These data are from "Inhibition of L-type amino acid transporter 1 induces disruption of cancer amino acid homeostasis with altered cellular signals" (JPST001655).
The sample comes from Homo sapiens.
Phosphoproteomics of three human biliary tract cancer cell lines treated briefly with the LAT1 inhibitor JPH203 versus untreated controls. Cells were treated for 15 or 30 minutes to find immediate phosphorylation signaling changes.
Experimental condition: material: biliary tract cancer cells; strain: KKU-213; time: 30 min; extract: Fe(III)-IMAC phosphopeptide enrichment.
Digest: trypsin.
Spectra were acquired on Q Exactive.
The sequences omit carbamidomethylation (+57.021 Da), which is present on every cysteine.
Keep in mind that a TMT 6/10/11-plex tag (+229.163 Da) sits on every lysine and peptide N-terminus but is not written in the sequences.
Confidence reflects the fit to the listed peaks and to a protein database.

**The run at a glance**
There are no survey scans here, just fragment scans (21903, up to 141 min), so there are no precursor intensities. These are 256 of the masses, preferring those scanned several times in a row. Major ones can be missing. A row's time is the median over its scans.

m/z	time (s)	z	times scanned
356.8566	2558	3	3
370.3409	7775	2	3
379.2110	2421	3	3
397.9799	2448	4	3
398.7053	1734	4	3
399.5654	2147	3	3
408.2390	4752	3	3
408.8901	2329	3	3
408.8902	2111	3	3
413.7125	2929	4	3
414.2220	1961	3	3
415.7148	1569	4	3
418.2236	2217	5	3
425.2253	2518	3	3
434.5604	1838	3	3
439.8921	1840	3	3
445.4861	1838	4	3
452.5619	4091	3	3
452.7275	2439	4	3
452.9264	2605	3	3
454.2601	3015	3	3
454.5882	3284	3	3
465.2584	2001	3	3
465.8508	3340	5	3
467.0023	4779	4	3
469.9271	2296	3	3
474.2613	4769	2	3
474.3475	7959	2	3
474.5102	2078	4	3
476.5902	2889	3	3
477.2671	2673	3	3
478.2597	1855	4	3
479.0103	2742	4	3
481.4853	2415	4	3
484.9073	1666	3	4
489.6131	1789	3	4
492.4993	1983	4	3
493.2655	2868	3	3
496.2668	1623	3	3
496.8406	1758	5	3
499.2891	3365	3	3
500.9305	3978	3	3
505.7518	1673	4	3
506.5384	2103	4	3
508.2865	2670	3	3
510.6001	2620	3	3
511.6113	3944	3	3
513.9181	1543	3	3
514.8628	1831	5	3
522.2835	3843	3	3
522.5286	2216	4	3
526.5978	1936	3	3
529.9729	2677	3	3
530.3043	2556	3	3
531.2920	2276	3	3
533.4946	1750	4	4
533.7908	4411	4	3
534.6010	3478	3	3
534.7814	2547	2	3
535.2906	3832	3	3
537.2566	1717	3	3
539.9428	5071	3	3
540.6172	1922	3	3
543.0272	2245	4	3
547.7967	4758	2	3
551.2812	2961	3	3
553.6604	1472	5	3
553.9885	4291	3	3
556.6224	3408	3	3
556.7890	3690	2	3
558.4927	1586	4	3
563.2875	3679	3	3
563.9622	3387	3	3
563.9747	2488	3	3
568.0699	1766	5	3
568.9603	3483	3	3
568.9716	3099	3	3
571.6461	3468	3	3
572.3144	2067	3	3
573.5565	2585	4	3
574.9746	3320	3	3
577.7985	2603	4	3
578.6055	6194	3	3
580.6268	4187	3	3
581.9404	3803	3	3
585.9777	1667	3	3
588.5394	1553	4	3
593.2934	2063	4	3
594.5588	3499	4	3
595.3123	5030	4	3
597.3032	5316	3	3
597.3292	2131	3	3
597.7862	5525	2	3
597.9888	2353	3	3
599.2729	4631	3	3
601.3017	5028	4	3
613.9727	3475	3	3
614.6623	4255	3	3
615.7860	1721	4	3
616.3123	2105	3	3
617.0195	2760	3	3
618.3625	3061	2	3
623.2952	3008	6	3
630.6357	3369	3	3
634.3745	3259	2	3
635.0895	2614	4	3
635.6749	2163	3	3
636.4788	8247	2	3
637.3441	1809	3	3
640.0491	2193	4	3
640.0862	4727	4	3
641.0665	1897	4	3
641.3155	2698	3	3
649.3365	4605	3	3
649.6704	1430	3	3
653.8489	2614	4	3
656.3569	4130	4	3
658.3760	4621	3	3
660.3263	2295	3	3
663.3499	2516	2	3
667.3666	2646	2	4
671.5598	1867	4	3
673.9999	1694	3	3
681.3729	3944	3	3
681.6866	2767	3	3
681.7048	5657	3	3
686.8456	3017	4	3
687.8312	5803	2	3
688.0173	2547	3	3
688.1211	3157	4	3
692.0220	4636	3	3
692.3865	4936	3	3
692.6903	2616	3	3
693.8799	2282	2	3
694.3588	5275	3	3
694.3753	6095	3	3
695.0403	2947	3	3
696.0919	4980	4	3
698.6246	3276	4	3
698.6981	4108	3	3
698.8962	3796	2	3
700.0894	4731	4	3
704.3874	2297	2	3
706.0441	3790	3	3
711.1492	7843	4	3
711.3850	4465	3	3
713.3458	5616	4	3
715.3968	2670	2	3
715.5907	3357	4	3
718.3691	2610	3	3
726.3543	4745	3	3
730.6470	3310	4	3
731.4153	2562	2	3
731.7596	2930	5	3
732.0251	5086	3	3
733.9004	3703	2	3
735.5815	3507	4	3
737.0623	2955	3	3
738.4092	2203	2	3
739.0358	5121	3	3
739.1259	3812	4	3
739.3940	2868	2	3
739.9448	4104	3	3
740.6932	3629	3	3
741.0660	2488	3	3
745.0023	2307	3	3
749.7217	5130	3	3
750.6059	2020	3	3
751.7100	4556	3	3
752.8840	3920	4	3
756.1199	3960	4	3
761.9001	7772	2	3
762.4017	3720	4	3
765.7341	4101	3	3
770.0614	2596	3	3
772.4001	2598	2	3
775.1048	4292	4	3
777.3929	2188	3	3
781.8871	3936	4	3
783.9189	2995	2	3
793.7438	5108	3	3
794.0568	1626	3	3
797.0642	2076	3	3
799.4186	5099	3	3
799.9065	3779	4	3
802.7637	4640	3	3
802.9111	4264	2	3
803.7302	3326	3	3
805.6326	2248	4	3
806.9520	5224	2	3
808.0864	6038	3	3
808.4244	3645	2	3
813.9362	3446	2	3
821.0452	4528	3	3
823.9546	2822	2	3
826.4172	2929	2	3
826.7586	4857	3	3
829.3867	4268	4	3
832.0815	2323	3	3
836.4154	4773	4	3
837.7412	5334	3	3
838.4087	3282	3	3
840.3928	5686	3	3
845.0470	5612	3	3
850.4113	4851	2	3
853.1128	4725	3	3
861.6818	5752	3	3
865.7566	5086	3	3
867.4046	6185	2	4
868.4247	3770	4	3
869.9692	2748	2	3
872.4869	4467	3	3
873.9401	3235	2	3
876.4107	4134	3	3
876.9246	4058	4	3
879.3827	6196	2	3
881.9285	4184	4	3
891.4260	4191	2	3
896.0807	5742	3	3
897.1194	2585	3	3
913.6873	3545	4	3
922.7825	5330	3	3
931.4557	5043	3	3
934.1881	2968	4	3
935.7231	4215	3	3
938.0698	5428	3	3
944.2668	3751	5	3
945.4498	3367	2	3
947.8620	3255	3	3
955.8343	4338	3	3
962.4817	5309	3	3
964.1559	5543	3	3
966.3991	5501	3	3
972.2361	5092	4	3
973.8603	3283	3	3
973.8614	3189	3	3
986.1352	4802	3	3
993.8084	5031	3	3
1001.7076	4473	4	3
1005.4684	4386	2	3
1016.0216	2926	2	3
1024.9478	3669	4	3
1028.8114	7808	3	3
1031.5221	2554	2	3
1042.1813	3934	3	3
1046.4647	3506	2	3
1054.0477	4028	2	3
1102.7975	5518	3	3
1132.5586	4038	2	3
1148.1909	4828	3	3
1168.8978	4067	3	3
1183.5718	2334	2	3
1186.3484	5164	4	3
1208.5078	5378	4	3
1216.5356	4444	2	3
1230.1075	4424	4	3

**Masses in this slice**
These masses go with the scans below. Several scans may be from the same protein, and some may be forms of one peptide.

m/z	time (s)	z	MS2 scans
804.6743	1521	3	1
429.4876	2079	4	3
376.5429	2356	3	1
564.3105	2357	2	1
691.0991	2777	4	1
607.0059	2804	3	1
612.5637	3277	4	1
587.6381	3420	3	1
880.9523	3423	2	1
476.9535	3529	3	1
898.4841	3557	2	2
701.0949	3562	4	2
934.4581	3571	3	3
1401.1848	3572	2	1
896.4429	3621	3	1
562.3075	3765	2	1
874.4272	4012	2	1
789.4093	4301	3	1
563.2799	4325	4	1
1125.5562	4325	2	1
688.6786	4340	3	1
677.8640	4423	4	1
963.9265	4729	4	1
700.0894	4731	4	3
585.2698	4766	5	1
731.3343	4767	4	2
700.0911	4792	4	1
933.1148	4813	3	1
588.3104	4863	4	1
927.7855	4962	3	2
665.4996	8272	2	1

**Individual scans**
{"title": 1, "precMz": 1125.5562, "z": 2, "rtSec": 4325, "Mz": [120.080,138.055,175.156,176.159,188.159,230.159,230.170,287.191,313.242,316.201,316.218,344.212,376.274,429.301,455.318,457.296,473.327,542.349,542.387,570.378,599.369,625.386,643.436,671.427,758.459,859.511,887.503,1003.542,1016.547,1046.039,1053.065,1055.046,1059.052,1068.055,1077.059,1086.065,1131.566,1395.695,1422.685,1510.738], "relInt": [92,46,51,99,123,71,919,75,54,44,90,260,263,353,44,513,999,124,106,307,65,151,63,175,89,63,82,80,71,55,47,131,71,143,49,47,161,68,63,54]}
Suggested sequence: GGLLTSEEDSGFSTS(ph)PK (prob. 0.98)
Fragment ions: 120.080 -> immonium F; 230.170 -> tag ion; 287.191 -> b1; 316.218 -> a2; 344.212 -> b2; 376.274 -> y1; 429.301 -> a3; 455.318 -> y2-H2O; 457.296 -> b3; 473.327 -> y2; 542.349 -> y3-H3PO4; 542.387 -> a4; 570.378 -> b4; 643.436 -> a5; 671.427 -> b5; 758.459 -> b6; 859.511 -> a7; 887.503 -> b7; 1016.547 -> b8; 1131.566 -> b9; 1422.685 -> b12

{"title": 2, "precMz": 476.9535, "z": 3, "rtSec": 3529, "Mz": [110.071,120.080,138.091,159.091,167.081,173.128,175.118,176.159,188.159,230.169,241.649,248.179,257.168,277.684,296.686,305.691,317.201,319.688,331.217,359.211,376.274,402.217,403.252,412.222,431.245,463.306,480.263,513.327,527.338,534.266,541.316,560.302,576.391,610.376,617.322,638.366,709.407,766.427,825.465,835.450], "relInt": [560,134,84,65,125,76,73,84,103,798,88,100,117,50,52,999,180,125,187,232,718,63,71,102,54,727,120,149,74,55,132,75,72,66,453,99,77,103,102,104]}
Suggested sequence: ELS(-h2o)PAGSISK (prob. 0.85)
Fragment ions: 230.169 -> tag ion; 331.217 -> a1; 359.211 -> b1; 376.274 -> y1; 463.306 -> y2; 541.316 -> b3; 576.391 -> y3; 610.376 -> a4; 638.366 -> b4; 709.407 -> b5; 766.427 -> b6; 835.450 -> b7-H2O

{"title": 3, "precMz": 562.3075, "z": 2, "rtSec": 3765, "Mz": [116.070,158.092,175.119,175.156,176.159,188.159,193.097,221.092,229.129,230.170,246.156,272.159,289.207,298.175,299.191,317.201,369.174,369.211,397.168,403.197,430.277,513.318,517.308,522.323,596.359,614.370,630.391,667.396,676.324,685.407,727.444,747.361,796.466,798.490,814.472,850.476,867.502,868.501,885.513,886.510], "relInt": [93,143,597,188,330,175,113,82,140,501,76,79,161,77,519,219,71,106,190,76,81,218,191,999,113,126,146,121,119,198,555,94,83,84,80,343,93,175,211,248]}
Suggested sequence: S(ph)PLSALAR (prob. 0.99)
Fragment ions: 158.092 -> y1-NH3; 175.119 -> y1; 229.129 -> y2-NH3; 230.170 -> tag ion; 246.156 -> y2; 272.159 -> internal-LSA; 298.175 -> internal-PLS; 369.174 -> a1; 369.211 -> internal-PLSA; 397.168 -> b1; 430.277 -> y4; 513.318 -> precursor-H3PO4 2+; 517.308 -> y5; 596.359 -> b4-H3PO4; 630.391 -> y6; 667.396 -> b5-H3PO4; 676.324 -> b4-H2O; 727.444 -> y7; 747.361 -> b5-H2O

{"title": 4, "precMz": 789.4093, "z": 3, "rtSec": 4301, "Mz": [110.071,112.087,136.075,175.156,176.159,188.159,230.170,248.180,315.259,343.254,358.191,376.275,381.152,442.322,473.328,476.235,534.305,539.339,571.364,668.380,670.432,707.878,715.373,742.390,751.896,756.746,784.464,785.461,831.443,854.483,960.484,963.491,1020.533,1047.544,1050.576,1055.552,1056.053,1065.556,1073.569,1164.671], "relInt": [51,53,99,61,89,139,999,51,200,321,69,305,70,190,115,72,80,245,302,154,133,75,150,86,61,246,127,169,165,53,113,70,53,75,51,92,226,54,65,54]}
Suggested sequence: LVEVDS(ph)GRQIEYEYK (prob. 0.99)
Fragment ions: 112.087 -> immonium R-NH3; 136.075 -> immonium Y; 230.170 -> tag ion; 315.259 -> a1; 343.254 -> b1; 376.275 -> y1; 442.322 -> b2; 534.305 -> b8-H3PO4 2+; 539.339 -> y2; 571.364 -> b3; 668.380 -> y3; 670.432 -> b4; 707.878 -> y9 2+; 742.390 -> y10-H3PO4 2+; 756.746 -> precursor-H3PO4 3+; 785.461 -> b5; 831.443 -> y4; 854.483 -> b6-H3PO4; 960.484 -> y5; 963.491 -> y14-H3PO4 2+; 1055.552 -> y6-H2O; 1073.569 -> y6

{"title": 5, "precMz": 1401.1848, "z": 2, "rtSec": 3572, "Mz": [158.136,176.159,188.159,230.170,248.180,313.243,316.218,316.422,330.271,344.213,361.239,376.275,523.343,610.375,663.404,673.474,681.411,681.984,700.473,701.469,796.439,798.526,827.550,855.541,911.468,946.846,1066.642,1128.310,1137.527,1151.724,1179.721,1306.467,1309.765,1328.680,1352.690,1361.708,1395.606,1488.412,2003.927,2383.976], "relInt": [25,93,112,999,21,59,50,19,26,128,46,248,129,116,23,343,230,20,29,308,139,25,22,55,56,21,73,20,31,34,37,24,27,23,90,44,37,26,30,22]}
Suggested sequence: NKPGPNIES(ph)GNEDDDASFK (prob. 0.99)
Fragment ions: 230.170 -> tag ion; 316.218 -> a1; 344.213 -> b1; 376.275 -> y1; 523.343 -> y2; 610.375 -> y3; 663.404 -> y4-H2O; 673.474 -> a2; 681.411 -> y4; 701.469 -> b2; 796.439 -> y5; 798.526 -> b3; 827.550 -> a4; 855.541 -> b4; 911.468 -> y6; 1066.642 -> b6; 1137.527 -> y8-H2O; 1151.724 -> a7; 1179.721 -> b7; 1395.606 -> y11-H3PO4

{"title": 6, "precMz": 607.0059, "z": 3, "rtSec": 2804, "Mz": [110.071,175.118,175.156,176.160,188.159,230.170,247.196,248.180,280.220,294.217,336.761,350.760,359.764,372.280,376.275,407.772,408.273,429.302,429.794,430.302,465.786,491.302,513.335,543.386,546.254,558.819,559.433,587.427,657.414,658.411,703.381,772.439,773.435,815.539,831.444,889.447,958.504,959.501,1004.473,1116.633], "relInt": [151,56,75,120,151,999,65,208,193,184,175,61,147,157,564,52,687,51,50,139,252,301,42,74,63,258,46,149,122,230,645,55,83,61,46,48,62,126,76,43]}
Suggested sequence: KLN(deam)DADPDDK (prob. 0.99)
Fragment ions: 230.170 -> tag ion; 294.217 -> b1 2+; 350.760 -> b2 2+; 376.275 -> y1; 408.273 -> b3 2+; 465.786 -> b4 2+; 491.302 -> y2; 558.819 -> b6 2+; 559.433 -> a1; 587.427 -> b1; 703.381 -> y4; 815.539 -> b3; 889.447 -> y6; 1004.473 -> y7; 1116.633 -> b6

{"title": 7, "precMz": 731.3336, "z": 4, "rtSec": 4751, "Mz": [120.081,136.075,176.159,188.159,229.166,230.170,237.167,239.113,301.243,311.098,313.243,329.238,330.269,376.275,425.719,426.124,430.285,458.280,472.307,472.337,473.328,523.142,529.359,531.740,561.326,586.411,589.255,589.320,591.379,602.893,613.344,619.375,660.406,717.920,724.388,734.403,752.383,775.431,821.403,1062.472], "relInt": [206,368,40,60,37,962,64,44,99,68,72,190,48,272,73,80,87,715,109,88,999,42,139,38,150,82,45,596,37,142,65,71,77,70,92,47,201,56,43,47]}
Suggested sequence: VEMYS(ph)GS(ph)DDDDDFNKLPK (prob. 0.99)
Fragment ions: 120.081 -> immonium F; 136.075 -> immonium Y; 230.170 -> tag ion; 237.167 -> y2 2+; 301.243 -> a1; 329.238 -> b1; 376.275 -> y1; 430.285 -> a2; 458.280 -> b2; 472.307 -> internal-NK; 472.337 -> y4 2+; 473.328 -> y2; 529.359 -> y5 2+; 561.326 -> a3; 586.411 -> y3; 589.320 -> b3; 602.893 -> y6 2+; 619.375 -> internal-FNK; 660.406 -> y7 2+; 717.920 -> y8 2+; 724.388 -> a4; 734.403 -> internal-DFNK; 752.383 -> b4; 775.431 -> y9 2+; 821.403 -> b5-H3PO4

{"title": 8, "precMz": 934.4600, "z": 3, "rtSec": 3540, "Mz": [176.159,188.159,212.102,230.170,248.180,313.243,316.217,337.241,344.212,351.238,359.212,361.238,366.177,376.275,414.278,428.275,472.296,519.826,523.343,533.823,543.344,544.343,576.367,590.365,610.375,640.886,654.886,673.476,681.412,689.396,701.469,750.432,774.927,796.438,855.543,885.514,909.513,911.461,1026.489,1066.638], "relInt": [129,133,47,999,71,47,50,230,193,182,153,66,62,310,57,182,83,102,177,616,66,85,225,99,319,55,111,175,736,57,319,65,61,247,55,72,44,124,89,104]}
Same neutral mass as scan 5, in a different charge state. Shared peaks include that scan's b4, b6, y1, y2, y3, y4, y5 and y6.
Suggested sequence: NKPGPNIES(ph)GNEDDDASFK (prob. 0.99)
Fragment ions: 212.102 -> internal-PN; 230.170 -> tag ion; 316.217 -> a1; 344.212 -> b1; 351.238 -> b2 2+; 366.177 -> internal-PGPN; 376.275 -> y1; 428.275 -> b4 2+; 523.343 -> y2; 533.823 -> b6 2+; 590.365 -> b7 2+; 610.375 -> y3; 654.886 -> b8 2+; 673.476 -> a2; 681.412 -> y4; 689.396 -> b9-H3PO4 2+; 701.469 -> b2; 774.927 -> b11-H3PO4 2+; 796.438 -> y5; 855.543 -> b4; 911.461 -> y6; 1026.489 -> y7; 1066.638 -> b6

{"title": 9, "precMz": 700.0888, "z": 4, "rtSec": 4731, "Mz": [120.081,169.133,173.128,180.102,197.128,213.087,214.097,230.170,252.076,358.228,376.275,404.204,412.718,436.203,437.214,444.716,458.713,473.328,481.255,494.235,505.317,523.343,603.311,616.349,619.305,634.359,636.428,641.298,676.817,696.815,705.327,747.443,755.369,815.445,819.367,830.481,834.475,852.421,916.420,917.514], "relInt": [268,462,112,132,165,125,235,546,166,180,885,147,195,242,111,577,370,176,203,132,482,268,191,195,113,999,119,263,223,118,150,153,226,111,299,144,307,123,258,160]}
Suggested sequence: QMNM(ox)S(ph)PPPGNAGPVIM(ox)SIEEK (prob. 0.50); else QM(ox)NMS(ph)PPPGNAGPVIM(ox)SIEEK (prob. 0.40)
Fragment ions (first sequence): 230.170 -> tag ion; 358.228 -> b1; 376.275 -> y1; 437.214 -> internal-PPGNA; 494.235 -> internal-PPGNAG; 505.317 -> y2; 603.311 -> b3; 616.349 -> y3-H2O; 634.359 -> y3; 747.443 -> y4; 819.367 -> b5-H3PO4; 834.475 -> y5; 916.420 -> b6-H3PO4; 917.514 -> y6-CH4SO

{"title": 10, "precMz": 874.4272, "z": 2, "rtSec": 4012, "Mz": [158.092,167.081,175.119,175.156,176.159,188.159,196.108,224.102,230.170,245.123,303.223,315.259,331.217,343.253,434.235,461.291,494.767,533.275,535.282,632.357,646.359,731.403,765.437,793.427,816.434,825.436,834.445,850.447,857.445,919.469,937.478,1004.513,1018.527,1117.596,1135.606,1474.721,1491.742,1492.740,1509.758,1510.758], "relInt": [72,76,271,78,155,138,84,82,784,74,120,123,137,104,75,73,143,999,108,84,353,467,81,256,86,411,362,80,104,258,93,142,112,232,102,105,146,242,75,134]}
Suggested sequence: TSDIFGS(ph)PVTATSR (prob. 0.99)
Fragment ions: 158.092 -> y1-NH3; 175.119 -> y1; 230.170 -> tag ion; 245.123 -> y2-NH3; 303.223 -> a1; 331.217 -> b1; 434.235 -> y4; 533.275 -> b3; 535.282 -> y5; 646.359 -> b4; 731.403 -> y7; 765.437 -> a5; 793.427 -> b5; 825.436 -> precursor-H3PO4 2+; 850.447 -> b6; 857.445 -> y9-H3PO4; 919.469 -> b7-H3PO4; 1004.513 -> y10-H3PO4; 1117.596 -> y11-H3PO4

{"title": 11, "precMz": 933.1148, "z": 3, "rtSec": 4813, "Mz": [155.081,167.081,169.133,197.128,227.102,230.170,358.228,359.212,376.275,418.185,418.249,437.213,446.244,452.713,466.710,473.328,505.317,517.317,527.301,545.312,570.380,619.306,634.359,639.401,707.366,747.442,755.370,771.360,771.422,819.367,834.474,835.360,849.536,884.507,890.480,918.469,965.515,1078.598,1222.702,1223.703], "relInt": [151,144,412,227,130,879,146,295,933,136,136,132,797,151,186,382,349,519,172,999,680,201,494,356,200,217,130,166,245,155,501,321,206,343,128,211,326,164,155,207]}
Suggested sequence: QM(ox)NM(ox)S(ph)PPPGNAGPVIMSIEEK (prob. 0.99)
Fragment ions: 230.170 -> tag ion; 358.228 -> b1; 376.275 -> y1; 437.213 -> internal-PPGNA; 505.317 -> y2; 619.306 -> b3; 634.359 -> y3; 747.442 -> y4; 834.474 -> y5; 835.360 -> b5-H3PO4; 965.515 -> y6; 1078.598 -> y7

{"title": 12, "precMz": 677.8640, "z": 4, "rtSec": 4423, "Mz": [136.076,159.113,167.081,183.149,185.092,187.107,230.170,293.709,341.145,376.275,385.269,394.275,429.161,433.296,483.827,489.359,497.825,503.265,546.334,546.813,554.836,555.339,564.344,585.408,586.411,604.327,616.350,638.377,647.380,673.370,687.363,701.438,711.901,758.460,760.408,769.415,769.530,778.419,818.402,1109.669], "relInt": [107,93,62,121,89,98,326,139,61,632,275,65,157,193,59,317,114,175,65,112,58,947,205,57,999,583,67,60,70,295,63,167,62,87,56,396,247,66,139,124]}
Suggested sequence: KLS(ph)PQDPSEDVSSVDPLK (prob. 0.99)
Fragment ions: 159.113 -> internal-VS-CO; 167.081 -> internal-PS-H2O; 185.092 -> internal-PS; 187.107 -> internal-VS; 230.170 -> tag ion; 293.709 -> y3 2+; 341.145 -> internal-PQD; 376.275 -> y1; 385.269 -> b3-H3PO4 2+; 429.161 -> internal-DPSE; 489.359 -> y2; 497.825 -> b5-H3PO4 2+; 546.813 -> b5 2+; 555.339 -> b6-H3PO4 2+; 586.411 -> y3; 604.327 -> b6 2+; 647.380 -> b8-H3PO4 2+; 687.363 -> b8-H2O 2+; 701.438 -> y4; 711.901 -> b9-H3PO4 2+; 769.415 -> b10-H3PO4 2+; 769.530 -> b3-H3PO4; 818.402 -> b10 2+; 1109.669 -> b6-H3PO4

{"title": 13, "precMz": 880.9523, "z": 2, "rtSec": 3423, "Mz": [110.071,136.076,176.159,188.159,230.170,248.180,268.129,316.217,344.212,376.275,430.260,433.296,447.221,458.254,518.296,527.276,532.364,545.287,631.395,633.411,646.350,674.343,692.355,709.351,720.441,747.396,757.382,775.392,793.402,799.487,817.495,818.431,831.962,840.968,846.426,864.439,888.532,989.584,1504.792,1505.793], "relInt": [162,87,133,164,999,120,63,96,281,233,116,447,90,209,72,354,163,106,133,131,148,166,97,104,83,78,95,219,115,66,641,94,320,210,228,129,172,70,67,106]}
Suggested sequence: NNSFT(ph)APSTVGK (prob. 0.80); else NNS(ph)FTAPSTVGK (prob. 0.15)
Fragment ions (first sequence): 230.170 -> tag ion; 316.217 -> a1; 344.212 -> b1; 376.275 -> y1; 430.260 -> a2; 433.296 -> y2; 458.254 -> b2; 527.276 -> b3-H2O; 532.364 -> y3; 545.287 -> b3; 633.411 -> y4; 674.343 -> b4-H2O; 692.355 -> b4; 709.351 -> y11 2+; 720.441 -> y5; 775.392 -> b5-H3PO4; 799.487 -> y6-H2O; 817.495 -> y6; 831.962 -> precursor-H3PO4 2+; 846.426 -> b6-H3PO4; 888.532 -> y7

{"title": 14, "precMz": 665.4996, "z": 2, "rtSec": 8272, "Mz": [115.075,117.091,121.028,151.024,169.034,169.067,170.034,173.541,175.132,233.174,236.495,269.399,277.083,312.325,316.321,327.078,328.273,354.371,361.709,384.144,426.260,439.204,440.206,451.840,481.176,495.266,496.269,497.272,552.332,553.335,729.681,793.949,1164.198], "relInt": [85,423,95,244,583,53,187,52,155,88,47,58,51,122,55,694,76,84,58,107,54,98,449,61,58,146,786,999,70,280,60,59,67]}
Suggested sequence: not identified

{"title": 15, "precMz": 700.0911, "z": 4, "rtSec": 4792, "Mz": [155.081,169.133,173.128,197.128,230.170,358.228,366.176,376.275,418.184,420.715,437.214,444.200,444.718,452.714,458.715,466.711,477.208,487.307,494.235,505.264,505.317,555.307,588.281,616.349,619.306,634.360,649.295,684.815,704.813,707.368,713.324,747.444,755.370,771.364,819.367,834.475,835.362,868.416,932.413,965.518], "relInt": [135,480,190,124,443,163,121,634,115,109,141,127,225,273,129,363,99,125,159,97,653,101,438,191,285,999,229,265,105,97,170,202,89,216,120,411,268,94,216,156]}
The same neutral mass as scan 11, at another charge and at about the same time. Recurring here: scan 11's b1, b3, y1, y2, y3, y4, y5 and y6.
Suggested sequence: QM(ox)NM(ox)S(ph)PPPGNAGPVIMSIEEK (prob. 0.99)
Fragment ions: 155.081 -> internal-PG; 169.133 -> internal-PV-CO; 197.128 -> internal-PV; 230.170 -> tag ion; 358.228 -> b1; 366.176 -> internal-PPGN; 376.275 -> y1; 437.214 -> internal-PPGNA; 487.307 -> y2-H2O; 494.235 -> internal-PPGNAG; 505.264 -> b2; 505.317 -> y2; 555.307 -> b3-CH4SO; 616.349 -> y3-H2O; 619.306 -> b3; 634.360 -> y3; 747.444 -> y4; 834.475 -> y5; 835.362 -> b5-H3PO4; 932.413 -> b6-H3PO4; 965.518 -> y6

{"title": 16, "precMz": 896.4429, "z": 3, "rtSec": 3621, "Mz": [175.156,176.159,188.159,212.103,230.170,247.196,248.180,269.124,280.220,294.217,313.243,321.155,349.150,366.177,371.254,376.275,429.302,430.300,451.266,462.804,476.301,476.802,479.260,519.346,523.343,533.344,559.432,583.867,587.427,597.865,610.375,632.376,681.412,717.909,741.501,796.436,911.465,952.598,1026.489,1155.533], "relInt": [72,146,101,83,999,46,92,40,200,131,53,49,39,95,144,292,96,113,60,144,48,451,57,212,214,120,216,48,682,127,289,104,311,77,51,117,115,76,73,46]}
Relative to scan 5, the neutral mass is about 114.05 Da lighter. Recurring here: that scan's y1, y2, y3, y4, y5 and y6. Moved by the same mass: that scan's b2 to 587.427 (b1 here), b4 to 741.501 (b3 here), b6 to 952.598 (b5 here).
Suggested sequence: KPGPNIES(ph)GNEDDDASFK (prob. 0.99)
Fragment ions: 212.103 -> internal-PN; 230.170 -> tag ion; 269.124 -> internal-GPN; 294.217 -> b1 2+; 366.177 -> internal-PGPN; 371.254 -> b3 2+; 376.275 -> y1; 476.802 -> b5 2+; 479.260 -> internal-PGPNI; 523.343 -> y2; 533.344 -> b6 2+; 559.432 -> a1; 587.427 -> b1; 597.865 -> b7 2+; 610.375 -> y3; 632.376 -> b8-H3PO4 2+; 681.412 -> y4; 717.909 -> b10-H3PO4 2+; 741.501 -> b3; 796.436 -> y5; 911.465 -> y6; 952.598 -> b5; 1026.489 -> y7; 1155.533 -> y8

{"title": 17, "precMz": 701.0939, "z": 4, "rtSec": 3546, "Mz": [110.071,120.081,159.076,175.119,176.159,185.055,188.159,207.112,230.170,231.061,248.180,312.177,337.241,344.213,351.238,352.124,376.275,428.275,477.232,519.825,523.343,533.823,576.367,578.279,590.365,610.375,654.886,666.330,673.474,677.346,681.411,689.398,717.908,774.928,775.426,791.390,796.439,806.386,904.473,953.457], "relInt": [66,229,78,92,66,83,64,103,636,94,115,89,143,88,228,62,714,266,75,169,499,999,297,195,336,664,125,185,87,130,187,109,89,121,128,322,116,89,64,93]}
Same neutral mass as scan 5, in a different charge state and at about the same time. Shared peaks include that scan's b1, y1, y2, y3, y4 and y5.
Suggested sequence: NKPGPNIES(ph)GNEDDDASFK (prob. 0.99)
Fragment ions: 120.081 -> immonium F; 159.076 -> internal-AS; 230.170 -> tag ion; 231.061 -> internal-DD; 344.213 -> b1; 351.238 -> b2 2+; 376.275 -> y1; 428.275 -> b4 2+; 523.343 -> y2; 533.823 -> b6 2+; 590.365 -> b7 2+; 610.375 -> y3; 654.886 -> b8 2+; 673.474 -> a2; 681.411 -> y4; 689.398 -> b9-H3PO4 2+; 717.908 -> b10-H3PO4 2+; 774.928 -> b11-H3PO4 2+; 775.426 -> b11-H3PO4 2+ 13C; 796.439 -> y5

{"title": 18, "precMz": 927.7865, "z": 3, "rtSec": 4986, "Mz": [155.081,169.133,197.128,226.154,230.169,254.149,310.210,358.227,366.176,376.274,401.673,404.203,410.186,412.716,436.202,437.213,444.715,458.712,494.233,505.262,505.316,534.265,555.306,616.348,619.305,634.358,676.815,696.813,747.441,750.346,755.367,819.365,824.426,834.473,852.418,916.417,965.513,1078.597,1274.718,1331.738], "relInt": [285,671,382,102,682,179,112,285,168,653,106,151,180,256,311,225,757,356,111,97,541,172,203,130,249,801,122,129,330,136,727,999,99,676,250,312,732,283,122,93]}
Against scan 11, the neutral mass is about 15.98 Da lighter. Shared peaks include that scan's b3, y1, y2, y3, y4, y5, y6 and y7.
Suggested sequence: QM(ox)NMS(ph)PPPGNAGPVIMSIEEK (prob. 0.99)
Fragment ions: 155.081 -> internal-PG; 169.133 -> internal-PV-CO; 197.128 -> internal-PV; 230.169 -> tag ion; 254.149 -> internal-GPV; 310.210 -> internal-PVI; 358.227 -> b1; 366.176 -> internal-PPGN; 376.274 -> y1; 437.213 -> internal-PPGNA; 494.233 -> internal-PPGNAG; 505.262 -> b2; 505.316 -> y2; 534.265 -> internal-PPPGNA; 555.306 -> b3-CH4SO; 616.348 -> y3-H2O; 619.305 -> b3; 634.358 -> y3; 747.441 -> y4; 750.346 -> b4; 819.365 -> b5-H3PO4; 834.473 -> y5; 916.417 -> b6-H3PO4; 965.513 -> y6; 1078.597 -> y7; 1274.718 -> y9; 1331.738 -> y10

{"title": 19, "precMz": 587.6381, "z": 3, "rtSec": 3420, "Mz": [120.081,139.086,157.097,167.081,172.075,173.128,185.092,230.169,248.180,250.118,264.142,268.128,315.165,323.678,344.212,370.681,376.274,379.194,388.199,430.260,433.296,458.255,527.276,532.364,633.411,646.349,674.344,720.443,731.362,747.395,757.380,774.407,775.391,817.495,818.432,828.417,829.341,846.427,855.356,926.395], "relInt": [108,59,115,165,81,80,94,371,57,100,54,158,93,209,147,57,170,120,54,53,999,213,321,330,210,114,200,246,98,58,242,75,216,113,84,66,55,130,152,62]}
Suggested sequence: NNS(ph)FTAPSTVGK (prob. 0.99)
Fragment ions: 120.081 -> immonium F; 157.097 -> internal-VG; 167.081 -> internal-PS-H2O; 185.092 -> internal-PS; 230.169 -> tag ion; 344.212 -> b1; 376.274 -> y1; 430.260 -> a2; 433.296 -> y2; 458.255 -> b2; 527.276 -> b3-H3PO4; 532.364 -> y3; 633.411 -> y4; 674.344 -> b4-H3PO4; 720.443 -> y5; 775.391 -> b5-H3PO4; 817.495 -> y6; 846.427 -> b6-H3PO4; 855.356 -> b5-H2O; 926.395 -> b6-H2O

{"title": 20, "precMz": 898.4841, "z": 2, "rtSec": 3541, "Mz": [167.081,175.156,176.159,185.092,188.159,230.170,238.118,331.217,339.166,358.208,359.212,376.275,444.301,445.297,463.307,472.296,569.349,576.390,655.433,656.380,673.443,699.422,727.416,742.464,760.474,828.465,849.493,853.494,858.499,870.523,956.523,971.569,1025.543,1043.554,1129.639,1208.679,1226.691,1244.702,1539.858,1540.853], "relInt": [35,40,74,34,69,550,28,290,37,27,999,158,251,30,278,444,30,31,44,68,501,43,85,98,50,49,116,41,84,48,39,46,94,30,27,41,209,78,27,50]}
Suggested sequence: EIPSATQS(ph)PISK (prob. 0.99)
Fragment ions: 167.081 -> internal-PS-H2O; 185.092 -> internal-PS; 230.170 -> tag ion; 331.217 -> a1; 359.212 -> b1; 376.275 -> y1; 444.301 -> a2; 445.297 -> y2-H2O; 463.307 -> y2; 472.296 -> b2; 569.349 -> b3; 576.390 -> y3; 655.433 -> y4-H2O; 656.380 -> b4; 673.443 -> y4; 699.422 -> a5; 727.416 -> b5; 742.464 -> y5-H3PO4; 828.465 -> b6; 849.493 -> precursor-H3PO4 2+; 870.523 -> y6-H3PO4; 956.523 -> b7; 971.569 -> y7-H3PO4; 1025.543 -> b8-H3PO4; 1129.639 -> y9-H3PO4; 1226.691 -> y10-H3PO4

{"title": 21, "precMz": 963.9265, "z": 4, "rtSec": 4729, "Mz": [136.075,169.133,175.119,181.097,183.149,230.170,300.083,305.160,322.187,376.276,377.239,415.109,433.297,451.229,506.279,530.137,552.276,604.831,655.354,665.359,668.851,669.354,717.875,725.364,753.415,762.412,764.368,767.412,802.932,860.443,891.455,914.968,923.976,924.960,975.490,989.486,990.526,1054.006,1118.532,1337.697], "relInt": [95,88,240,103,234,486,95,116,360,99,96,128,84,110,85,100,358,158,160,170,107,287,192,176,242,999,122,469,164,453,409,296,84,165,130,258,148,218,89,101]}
Suggested sequence: FEEESKEPVADEEEEDS(ph)DDDVEPITEFR (prob. 0.99)
Fragment ions: 175.119 -> y1; 230.170 -> tag ion; 305.160 -> y2-NH3; 322.187 -> y2; 377.239 -> b1; 451.229 -> y3; 506.279 -> b2; 552.276 -> y4; 604.831 -> b6 2+; 665.359 -> y5; 669.354 -> b7 2+; 717.875 -> b8 2+; 762.412 -> y6; 764.368 -> b4; 767.412 -> b9 2+; 802.932 -> b10 2+; 860.443 -> b11 2+; 891.455 -> y7; 924.960 -> b12 2+; 989.486 -> b13 2+; 990.526 -> y8; 1054.006 -> b14 2+; 1118.532 -> b15 2+; 1337.697 -> b7

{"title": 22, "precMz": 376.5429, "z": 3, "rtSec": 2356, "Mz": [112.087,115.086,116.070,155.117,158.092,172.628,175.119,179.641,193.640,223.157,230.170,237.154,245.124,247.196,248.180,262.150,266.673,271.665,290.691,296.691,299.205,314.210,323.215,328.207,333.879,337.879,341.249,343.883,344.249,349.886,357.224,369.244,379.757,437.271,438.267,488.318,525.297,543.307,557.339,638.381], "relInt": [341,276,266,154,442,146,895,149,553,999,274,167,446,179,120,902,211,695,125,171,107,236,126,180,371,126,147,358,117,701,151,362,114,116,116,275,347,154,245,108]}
Suggested sequence: RSS(ph)LLSR (prob. 0.95)
Fragment ions: 112.087 -> immonium R-NH3; 158.092 -> y1-NH3; 175.119 -> y1; 193.640 -> b1 2+; 230.170 -> tag ion; 237.154 -> b2 2+; 245.124 -> y2-NH3; 262.150 -> y2; 271.665 -> b3-H3PO4 2+; 328.207 -> b4-H3PO4 2+; 343.883 -> precursor-H3PO4 3+; 357.224 -> y3-H2O; 488.318 -> y4; 557.339 -> y5-H3PO4

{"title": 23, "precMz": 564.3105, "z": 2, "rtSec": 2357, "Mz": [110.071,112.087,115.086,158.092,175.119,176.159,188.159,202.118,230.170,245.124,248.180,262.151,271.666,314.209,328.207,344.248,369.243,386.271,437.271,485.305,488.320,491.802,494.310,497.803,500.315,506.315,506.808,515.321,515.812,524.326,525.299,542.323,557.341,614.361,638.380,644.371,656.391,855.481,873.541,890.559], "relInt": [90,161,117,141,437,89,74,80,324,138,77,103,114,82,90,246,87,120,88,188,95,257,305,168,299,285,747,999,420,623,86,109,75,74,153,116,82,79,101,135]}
The same neutral mass as scan 22, at another charge and at about the same time. Recurring here: that scan's y1, y2 and y4.
Suggested sequence: RSS(ph)LLSR (prob. 0.95); else RS(ph)SLLSR (prob. 0.05)
Fragment ions (first sequence): 112.087 -> immonium R-NH3; 158.092 -> y1-NH3; 175.119 -> y1; 230.170 -> tag ion; 245.124 -> y2-NH3; 262.151 -> y2; 314.209 -> internal-LLS; 328.207 -> b4-H3PO4 2+; 386.271 -> b1; 488.320 -> y4; 515.321 -> precursor-H3PO4 2+; 542.323 -> b3-H3PO4; 557.341 -> y5-H3PO4; 644.371 -> y6-H3PO4

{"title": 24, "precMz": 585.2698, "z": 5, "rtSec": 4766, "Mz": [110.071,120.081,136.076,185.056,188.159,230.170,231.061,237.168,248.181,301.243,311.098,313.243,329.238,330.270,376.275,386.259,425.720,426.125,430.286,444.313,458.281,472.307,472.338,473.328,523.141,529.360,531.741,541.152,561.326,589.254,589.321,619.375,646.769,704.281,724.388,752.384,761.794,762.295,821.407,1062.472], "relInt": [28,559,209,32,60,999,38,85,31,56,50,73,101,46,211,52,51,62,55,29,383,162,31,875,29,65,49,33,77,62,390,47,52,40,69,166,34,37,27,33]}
The same neutral mass as scan 7, in a different charge state and at about the same time. Shared peaks include that scan's b2, b3, b4, y1, y2, y2 2+, y4 2+ and y5 2+.
Suggested sequence: VEMYS(ph)GS(ph)DDDDDFNKLPK (prob. 0.99)
Fragment ions: 120.081 -> immonium F; 136.076 -> immonium Y; 230.170 -> tag ion; 231.061 -> internal-DD; 237.168 -> y2 2+; 301.243 -> a1; 329.238 -> b1; 376.275 -> y1; 430.286 -> a2; 444.313 -> internal-NK-CO; 458.281 -> b2; 472.307 -> internal-NK; 472.338 -> y4 2+; 473.328 -> y2; 529.360 -> y5 2+; 561.326 -> a3; 589.321 -> b3; 619.375 -> internal-FNK; 724.388 -> a4; 752.384 -> b4; 821.407 -> b5-H3PO4

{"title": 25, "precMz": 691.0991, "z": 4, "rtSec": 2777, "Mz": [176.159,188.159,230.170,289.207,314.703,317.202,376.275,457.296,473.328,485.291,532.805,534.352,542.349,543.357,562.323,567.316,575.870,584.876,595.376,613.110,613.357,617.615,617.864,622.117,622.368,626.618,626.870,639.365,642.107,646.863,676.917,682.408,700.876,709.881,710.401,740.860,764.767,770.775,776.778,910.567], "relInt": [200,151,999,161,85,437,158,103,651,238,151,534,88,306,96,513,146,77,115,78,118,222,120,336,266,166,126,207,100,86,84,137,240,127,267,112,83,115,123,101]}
Suggested sequence: SPAPGAPTRS(ph)PS(ph)TPAKS(ph)PK (prob. 0.55); else SPAPGAPTRS(ph)PST(ph)PAKS(ph)PK (prob. 0.30); else SPAPGAPTRS(ph)PS(ph)T(ph)PAKSPK (prob. 0.10)
Fragment ions (first sequence): 230.170 -> tag ion; 289.207 -> a1; 317.202 -> b1; 376.275 -> y1; 457.296 -> a3; 473.328 -> y2; 485.291 -> b3; 532.805 -> b9 2+; 534.352 -> y6-H3PO4 2+; 542.349 -> y3-H3PO4; 567.316 -> b10-H3PO4 2+; 584.876 -> y7-H3PO4 2+; 639.365 -> b5; 682.408 -> a6; 710.401 -> b6

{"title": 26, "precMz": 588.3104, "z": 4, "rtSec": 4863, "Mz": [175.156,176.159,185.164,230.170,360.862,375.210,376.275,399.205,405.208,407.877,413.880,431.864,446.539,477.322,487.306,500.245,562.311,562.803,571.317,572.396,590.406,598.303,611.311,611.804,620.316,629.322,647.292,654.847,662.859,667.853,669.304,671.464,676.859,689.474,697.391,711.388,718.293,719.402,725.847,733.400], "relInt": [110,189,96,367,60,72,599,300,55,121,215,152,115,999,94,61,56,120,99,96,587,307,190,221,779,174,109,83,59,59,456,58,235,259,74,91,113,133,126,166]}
Suggested sequence: S(ph)TS(ph)RDRLDDIIVLTK (prob. 0.45); else S(ph)T(ph)SRDRLDDIIVLTK (prob. 0.35); else ST(ph)S(ph)RDRLDDIIVLTK (prob. 0.20)
Fragment ions (first sequence): 230.170 -> tag ion; 376.275 -> y1; 477.322 -> y2; 500.245 -> internal-DRLD; 572.396 -> y3-H2O; 590.406 -> y3; 669.304 -> b9-H3PO4 2+; 671.464 -> y4-H2O; 689.474 -> y4; 718.293 -> b9 2+; 725.847 -> b10-H3PO4 2+

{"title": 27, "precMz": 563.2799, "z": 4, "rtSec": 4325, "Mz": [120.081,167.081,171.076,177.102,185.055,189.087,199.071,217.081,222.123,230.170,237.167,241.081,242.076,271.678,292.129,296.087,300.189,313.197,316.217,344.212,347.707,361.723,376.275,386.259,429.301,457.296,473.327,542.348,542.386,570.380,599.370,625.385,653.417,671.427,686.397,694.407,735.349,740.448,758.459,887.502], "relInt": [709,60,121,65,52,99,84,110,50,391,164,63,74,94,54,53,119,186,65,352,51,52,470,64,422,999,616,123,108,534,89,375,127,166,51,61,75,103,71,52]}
The same neutral mass as scan 1, in a different charge state and at about the same time. Recurring here: scan 1's b2, b3, b4, b5, b6, b7, y1 and y2.
Suggested sequence: GGLLTSEEDSGFSTS(ph)PK (prob. 0.95)
Fragment ions: 120.081 -> immonium F; 171.076 -> internal-TS-H2O; 189.087 -> internal-TS; 199.071 -> internal-SE-H2O; 217.081 -> internal-SE; 230.170 -> tag ion; 237.167 -> y2 2+; 271.678 -> y3-H3PO4 2+; 292.129 -> internal-SGF; 316.217 -> a2; 344.212 -> b2; 376.275 -> y1; 429.301 -> a3; 457.296 -> b3; 473.327 -> y2; 542.348 -> y3-H3PO4; 542.386 -> a4; 570.380 -> b4; 653.417 -> b5-H2O; 671.427 -> b5; 740.448 -> b6-H2O; 758.459 -> b6; 887.502 -> b7

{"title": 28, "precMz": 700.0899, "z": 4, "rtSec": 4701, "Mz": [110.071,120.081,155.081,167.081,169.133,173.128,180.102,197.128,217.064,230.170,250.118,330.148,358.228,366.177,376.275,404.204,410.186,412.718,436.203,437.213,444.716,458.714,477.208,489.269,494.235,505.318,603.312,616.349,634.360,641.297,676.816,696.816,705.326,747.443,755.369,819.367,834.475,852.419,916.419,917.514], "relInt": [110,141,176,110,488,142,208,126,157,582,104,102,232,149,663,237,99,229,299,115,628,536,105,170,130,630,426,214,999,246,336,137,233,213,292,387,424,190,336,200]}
The same precursor as scan 15, but 2 min earlier. A modification may sit on another residue here, which would move the fragments between the two sites. Recurring here: scan 15's b1, y1, y2, y3, y4 and y5.
Suggested sequence: QMNM(ox)S(ph)PPPGNAGPVIM(ox)SIEEK (prob. 0.99)
Fragment ions: 155.081 -> internal-PG; 169.133 -> internal-PV-CO; 197.128 -> internal-PV; 230.170 -> tag ion; 358.228 -> b1; 366.177 -> internal-PPGN; 376.275 -> y1; 437.213 -> internal-PPGNA; 489.269 -> b2; 494.235 -> internal-PPGNAG; 505.318 -> y2; 603.312 -> b3; 616.349 -> y3-H2O; 634.360 -> y3; 747.443 -> y4; 819.367 -> b5-H3PO4; 834.475 -> y5; 916.419 -> b6-H3PO4; 917.514 -> y6-CH4SO

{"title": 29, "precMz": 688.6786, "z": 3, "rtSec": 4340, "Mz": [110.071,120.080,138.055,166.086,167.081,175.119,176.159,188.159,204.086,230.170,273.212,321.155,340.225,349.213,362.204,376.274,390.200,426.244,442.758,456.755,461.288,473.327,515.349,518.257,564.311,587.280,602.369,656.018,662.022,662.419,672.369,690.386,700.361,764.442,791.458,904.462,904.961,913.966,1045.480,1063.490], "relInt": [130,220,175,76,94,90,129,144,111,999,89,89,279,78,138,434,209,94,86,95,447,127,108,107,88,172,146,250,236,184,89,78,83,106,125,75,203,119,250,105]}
Suggested sequence: CQS(ph)LTEDLEFRK (prob. 0.98)
Fragment ions: 120.080 -> immonium F; 230.170 -> tag ion; 340.225 -> y3 2+; 362.204 -> a1; 376.274 -> y1; 390.200 -> b1; 461.288 -> y5 2+; 515.349 -> y2-NH3; 518.257 -> b2; 587.280 -> b3-H3PO4; 656.018 -> precursor-H3PO4 3+; 662.419 -> y3-NH3; 690.386 -> y9 2+; 700.361 -> b4-H3PO4; 791.458 -> y4-NH3; 1045.480 -> b7-H3PO4

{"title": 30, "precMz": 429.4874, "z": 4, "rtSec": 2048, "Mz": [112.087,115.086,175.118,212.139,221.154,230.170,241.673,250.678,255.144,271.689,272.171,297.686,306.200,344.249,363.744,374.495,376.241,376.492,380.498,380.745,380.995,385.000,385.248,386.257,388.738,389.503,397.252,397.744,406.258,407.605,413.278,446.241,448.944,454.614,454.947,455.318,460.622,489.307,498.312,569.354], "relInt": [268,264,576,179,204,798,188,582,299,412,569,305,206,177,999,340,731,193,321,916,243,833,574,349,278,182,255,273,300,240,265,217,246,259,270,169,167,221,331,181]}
Suggested sequence: RRS(ph)LS(ph)PKPR (prob. 0.99)
Fragment ions: 112.087 -> immonium R-NH3; 175.118 -> y1; 230.170 -> tag ion; 255.144 -> y2-NH3; 271.689 -> b2 2+; 272.171 -> y2; 306.200 -> b3-H3PO4 2+; 363.744 -> y4 2+; 446.241 -> b5-H3PO4 2+

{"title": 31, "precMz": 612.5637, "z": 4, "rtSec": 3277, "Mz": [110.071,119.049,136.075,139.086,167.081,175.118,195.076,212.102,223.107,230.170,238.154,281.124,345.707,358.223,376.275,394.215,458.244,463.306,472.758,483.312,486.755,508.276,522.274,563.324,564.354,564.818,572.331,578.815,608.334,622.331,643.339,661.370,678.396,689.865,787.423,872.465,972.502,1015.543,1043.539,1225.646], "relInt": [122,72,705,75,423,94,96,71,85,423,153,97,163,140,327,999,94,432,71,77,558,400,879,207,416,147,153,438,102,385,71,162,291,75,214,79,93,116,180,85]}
Suggested sequence: RSQAN(deam)GAGALSY(ph)VSPNTSK (prob. 0.55)
Fragment ions: 136.075 -> immonium Y; 212.102 -> internal-PN; 230.170 -> tag ion; 376.275 -> y1; 394.215 -> b5 2+; 458.244 -> b7 2+; 463.306 -> y2; 486.755 -> b8 2+; 522.274 -> b9 2+; 564.354 -> y3; 578.815 -> b10 2+; 622.331 -> b11 2+; 661.370 -> y4-NH3; 678.396 -> y4; 787.423 -> b5; 972.502 -> b8; 1015.543 -> a9; 1043.539 -> b9; 1225.646 -> b11-H2O

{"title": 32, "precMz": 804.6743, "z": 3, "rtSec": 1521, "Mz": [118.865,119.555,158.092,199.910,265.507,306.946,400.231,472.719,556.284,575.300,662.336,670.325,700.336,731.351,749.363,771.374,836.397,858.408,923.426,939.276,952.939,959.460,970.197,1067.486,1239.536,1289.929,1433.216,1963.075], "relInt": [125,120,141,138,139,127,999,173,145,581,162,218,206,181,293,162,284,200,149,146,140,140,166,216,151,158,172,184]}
Suggested sequence: SSGNSSSSGSGSGSTSAGSSS(ph)PGAR (prob. 0.85); else SSGNSSSSGSGSGSTSAGSS(ph)SPGAR (prob. 0.10)
Fragment ions (first sequence): 158.092 -> y1-NH3; 400.231 -> y4; 556.284 -> y6-H3PO4; 575.300 -> b4; 662.336 -> b5; 700.336 -> y8-H3PO4; 731.351 -> b6-H2O; 749.363 -> b6; 771.374 -> y9-H3PO4; 836.397 -> b7; 858.408 -> y10-H3PO4; 923.426 -> b8; 959.460 -> y11-H3PO4; 1067.486 -> b10

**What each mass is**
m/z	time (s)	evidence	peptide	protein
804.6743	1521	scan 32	SSGNSSSSGSGSGSTSAGSSS(ph)PGAR (site uncertain)	ASPH
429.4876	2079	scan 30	RRS(ph)LS(ph)PKPR	PRP4K
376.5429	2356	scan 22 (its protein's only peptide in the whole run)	RSS(ph)LLSR	BCL2L11 (rests on one peptide)
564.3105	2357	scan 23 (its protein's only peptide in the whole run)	RSS(ph)LLSR (site uncertain)	BCL2L11 (rests on one peptide)
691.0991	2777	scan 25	SPAPGAPTRS(ph)PS(ph)TPAKS(ph)PK (site uncertain)	MYBBP1A
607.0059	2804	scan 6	KLN(deam)DADPDDK	PRP4K
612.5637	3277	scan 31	RSQAN(deam)GAGALSY(ph)VSPNTSK (uncertain)	PARN, if the peptide is right
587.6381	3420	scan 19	NNS(ph)FTAPSTVGK	PARN
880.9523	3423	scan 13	NNSFT(ph)APSTVGK (site uncertain)	PARN
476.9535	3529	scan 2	ELS(-h2o)PAGSISK	PARN
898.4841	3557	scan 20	EIPSATQS(ph)PISK	MYBBP1A
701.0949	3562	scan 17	NKPGPNIES(ph)GNEDDDASFK	EIF5B
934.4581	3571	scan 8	NKPGPNIES(ph)GNEDDDASFK	EIF5B
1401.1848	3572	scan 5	NKPGPNIES(ph)GNEDDDASFK	EIF5B
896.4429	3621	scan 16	KPGPNIES(ph)GNEDDDASFK	EIF5B
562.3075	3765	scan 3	S(ph)PLSALAR	MYBBP1A
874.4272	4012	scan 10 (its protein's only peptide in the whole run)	TSDIFGS(ph)PVTATSR	JPT2 (rests on one peptide)
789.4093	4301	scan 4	LVEVDS(ph)GRQIEYEYK	LMNB1
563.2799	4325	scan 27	GGLLTSEEDSGFSTS(ph)PK	ZNF148
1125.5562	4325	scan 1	GGLLTSEEDSGFSTS(ph)PK	ZNF148
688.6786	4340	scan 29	CQS(ph)LTEDLEFRK	LMNB1
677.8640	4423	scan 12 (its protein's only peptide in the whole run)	KLS(ph)PQDPSEDVSSVDPLK	HS1BP3 (rests on one peptide)
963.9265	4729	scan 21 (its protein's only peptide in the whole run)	FEEESKEPVADEEEEDS(ph)DDDVEPITEFR	CLNS1A (rests on one peptide)
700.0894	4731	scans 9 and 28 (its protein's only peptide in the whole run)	QMNM(ox)S(ph)PPPGNAGPVIM(ox)SIEEK	PABPN1 (or a close relative) (rests on one peptide)
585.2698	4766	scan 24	VEMYS(ph)GS(ph)DDDDDFNKLPK	EIF5B
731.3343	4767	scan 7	VEMYS(ph)GS(ph)DDDDDFNKLPK	EIF5B
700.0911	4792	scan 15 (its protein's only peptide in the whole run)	QM(ox)NM(ox)S(ph)PPPGNAGPVIMSIEEK	PABPN1 (or a close relative) (rests on one peptide)
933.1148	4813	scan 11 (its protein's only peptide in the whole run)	QM(ox)NM(ox)S(ph)PPPGNAGPVIMSIEEK	PABPN1 (or a close relative) (rests on one peptide)
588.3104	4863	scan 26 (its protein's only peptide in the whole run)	S(ph)TS(ph)RDRLDDIIVLTK (site uncertain)	LYSMD3 (rests on one peptide)
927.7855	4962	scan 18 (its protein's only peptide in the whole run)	QM(ox)NMS(ph)PPPGNAGPVIMSIEEK	PABPN1 (or a close relative) (rests on one peptide)
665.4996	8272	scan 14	unknown	-

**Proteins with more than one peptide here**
- Scans 2, 13 and 19: 2 peptides of Poly(A)-specific ribonuclease PARN (PARN, O95453). These scans cover residues 555-566 and 617-626 of its 639 residues. Scan 31 may belong here too.
- Scans 3, 20 and 25: 3 peptides of Myb-binding protein 1A (MYBBP1A, Q9BQG0). These scans cover residues 1156-1167, 1232-1250 and 1290-1297 of its 1328 residues.
- Scans 4 and 29: 2 peptides of Lamin-B1 (LMNB1, P20700). These scans cover residues 198-209 and 227-241 of its 586 residues.
- Scans 5, 7, 8, 16, 17 and 24: 3 peptides of Eukaryotic translation initiation factor 5B (EIF5B, O60841). These scans cover residues 131-148 and 206-224 of its 1220 residues.
- Scans 6 and 30: 2 peptides of Serine/threonine-protein kinase PRP4 homolog (PRP4K, Q13523). These scans cover residues 352-360 and 738-747 of its 1007 residues.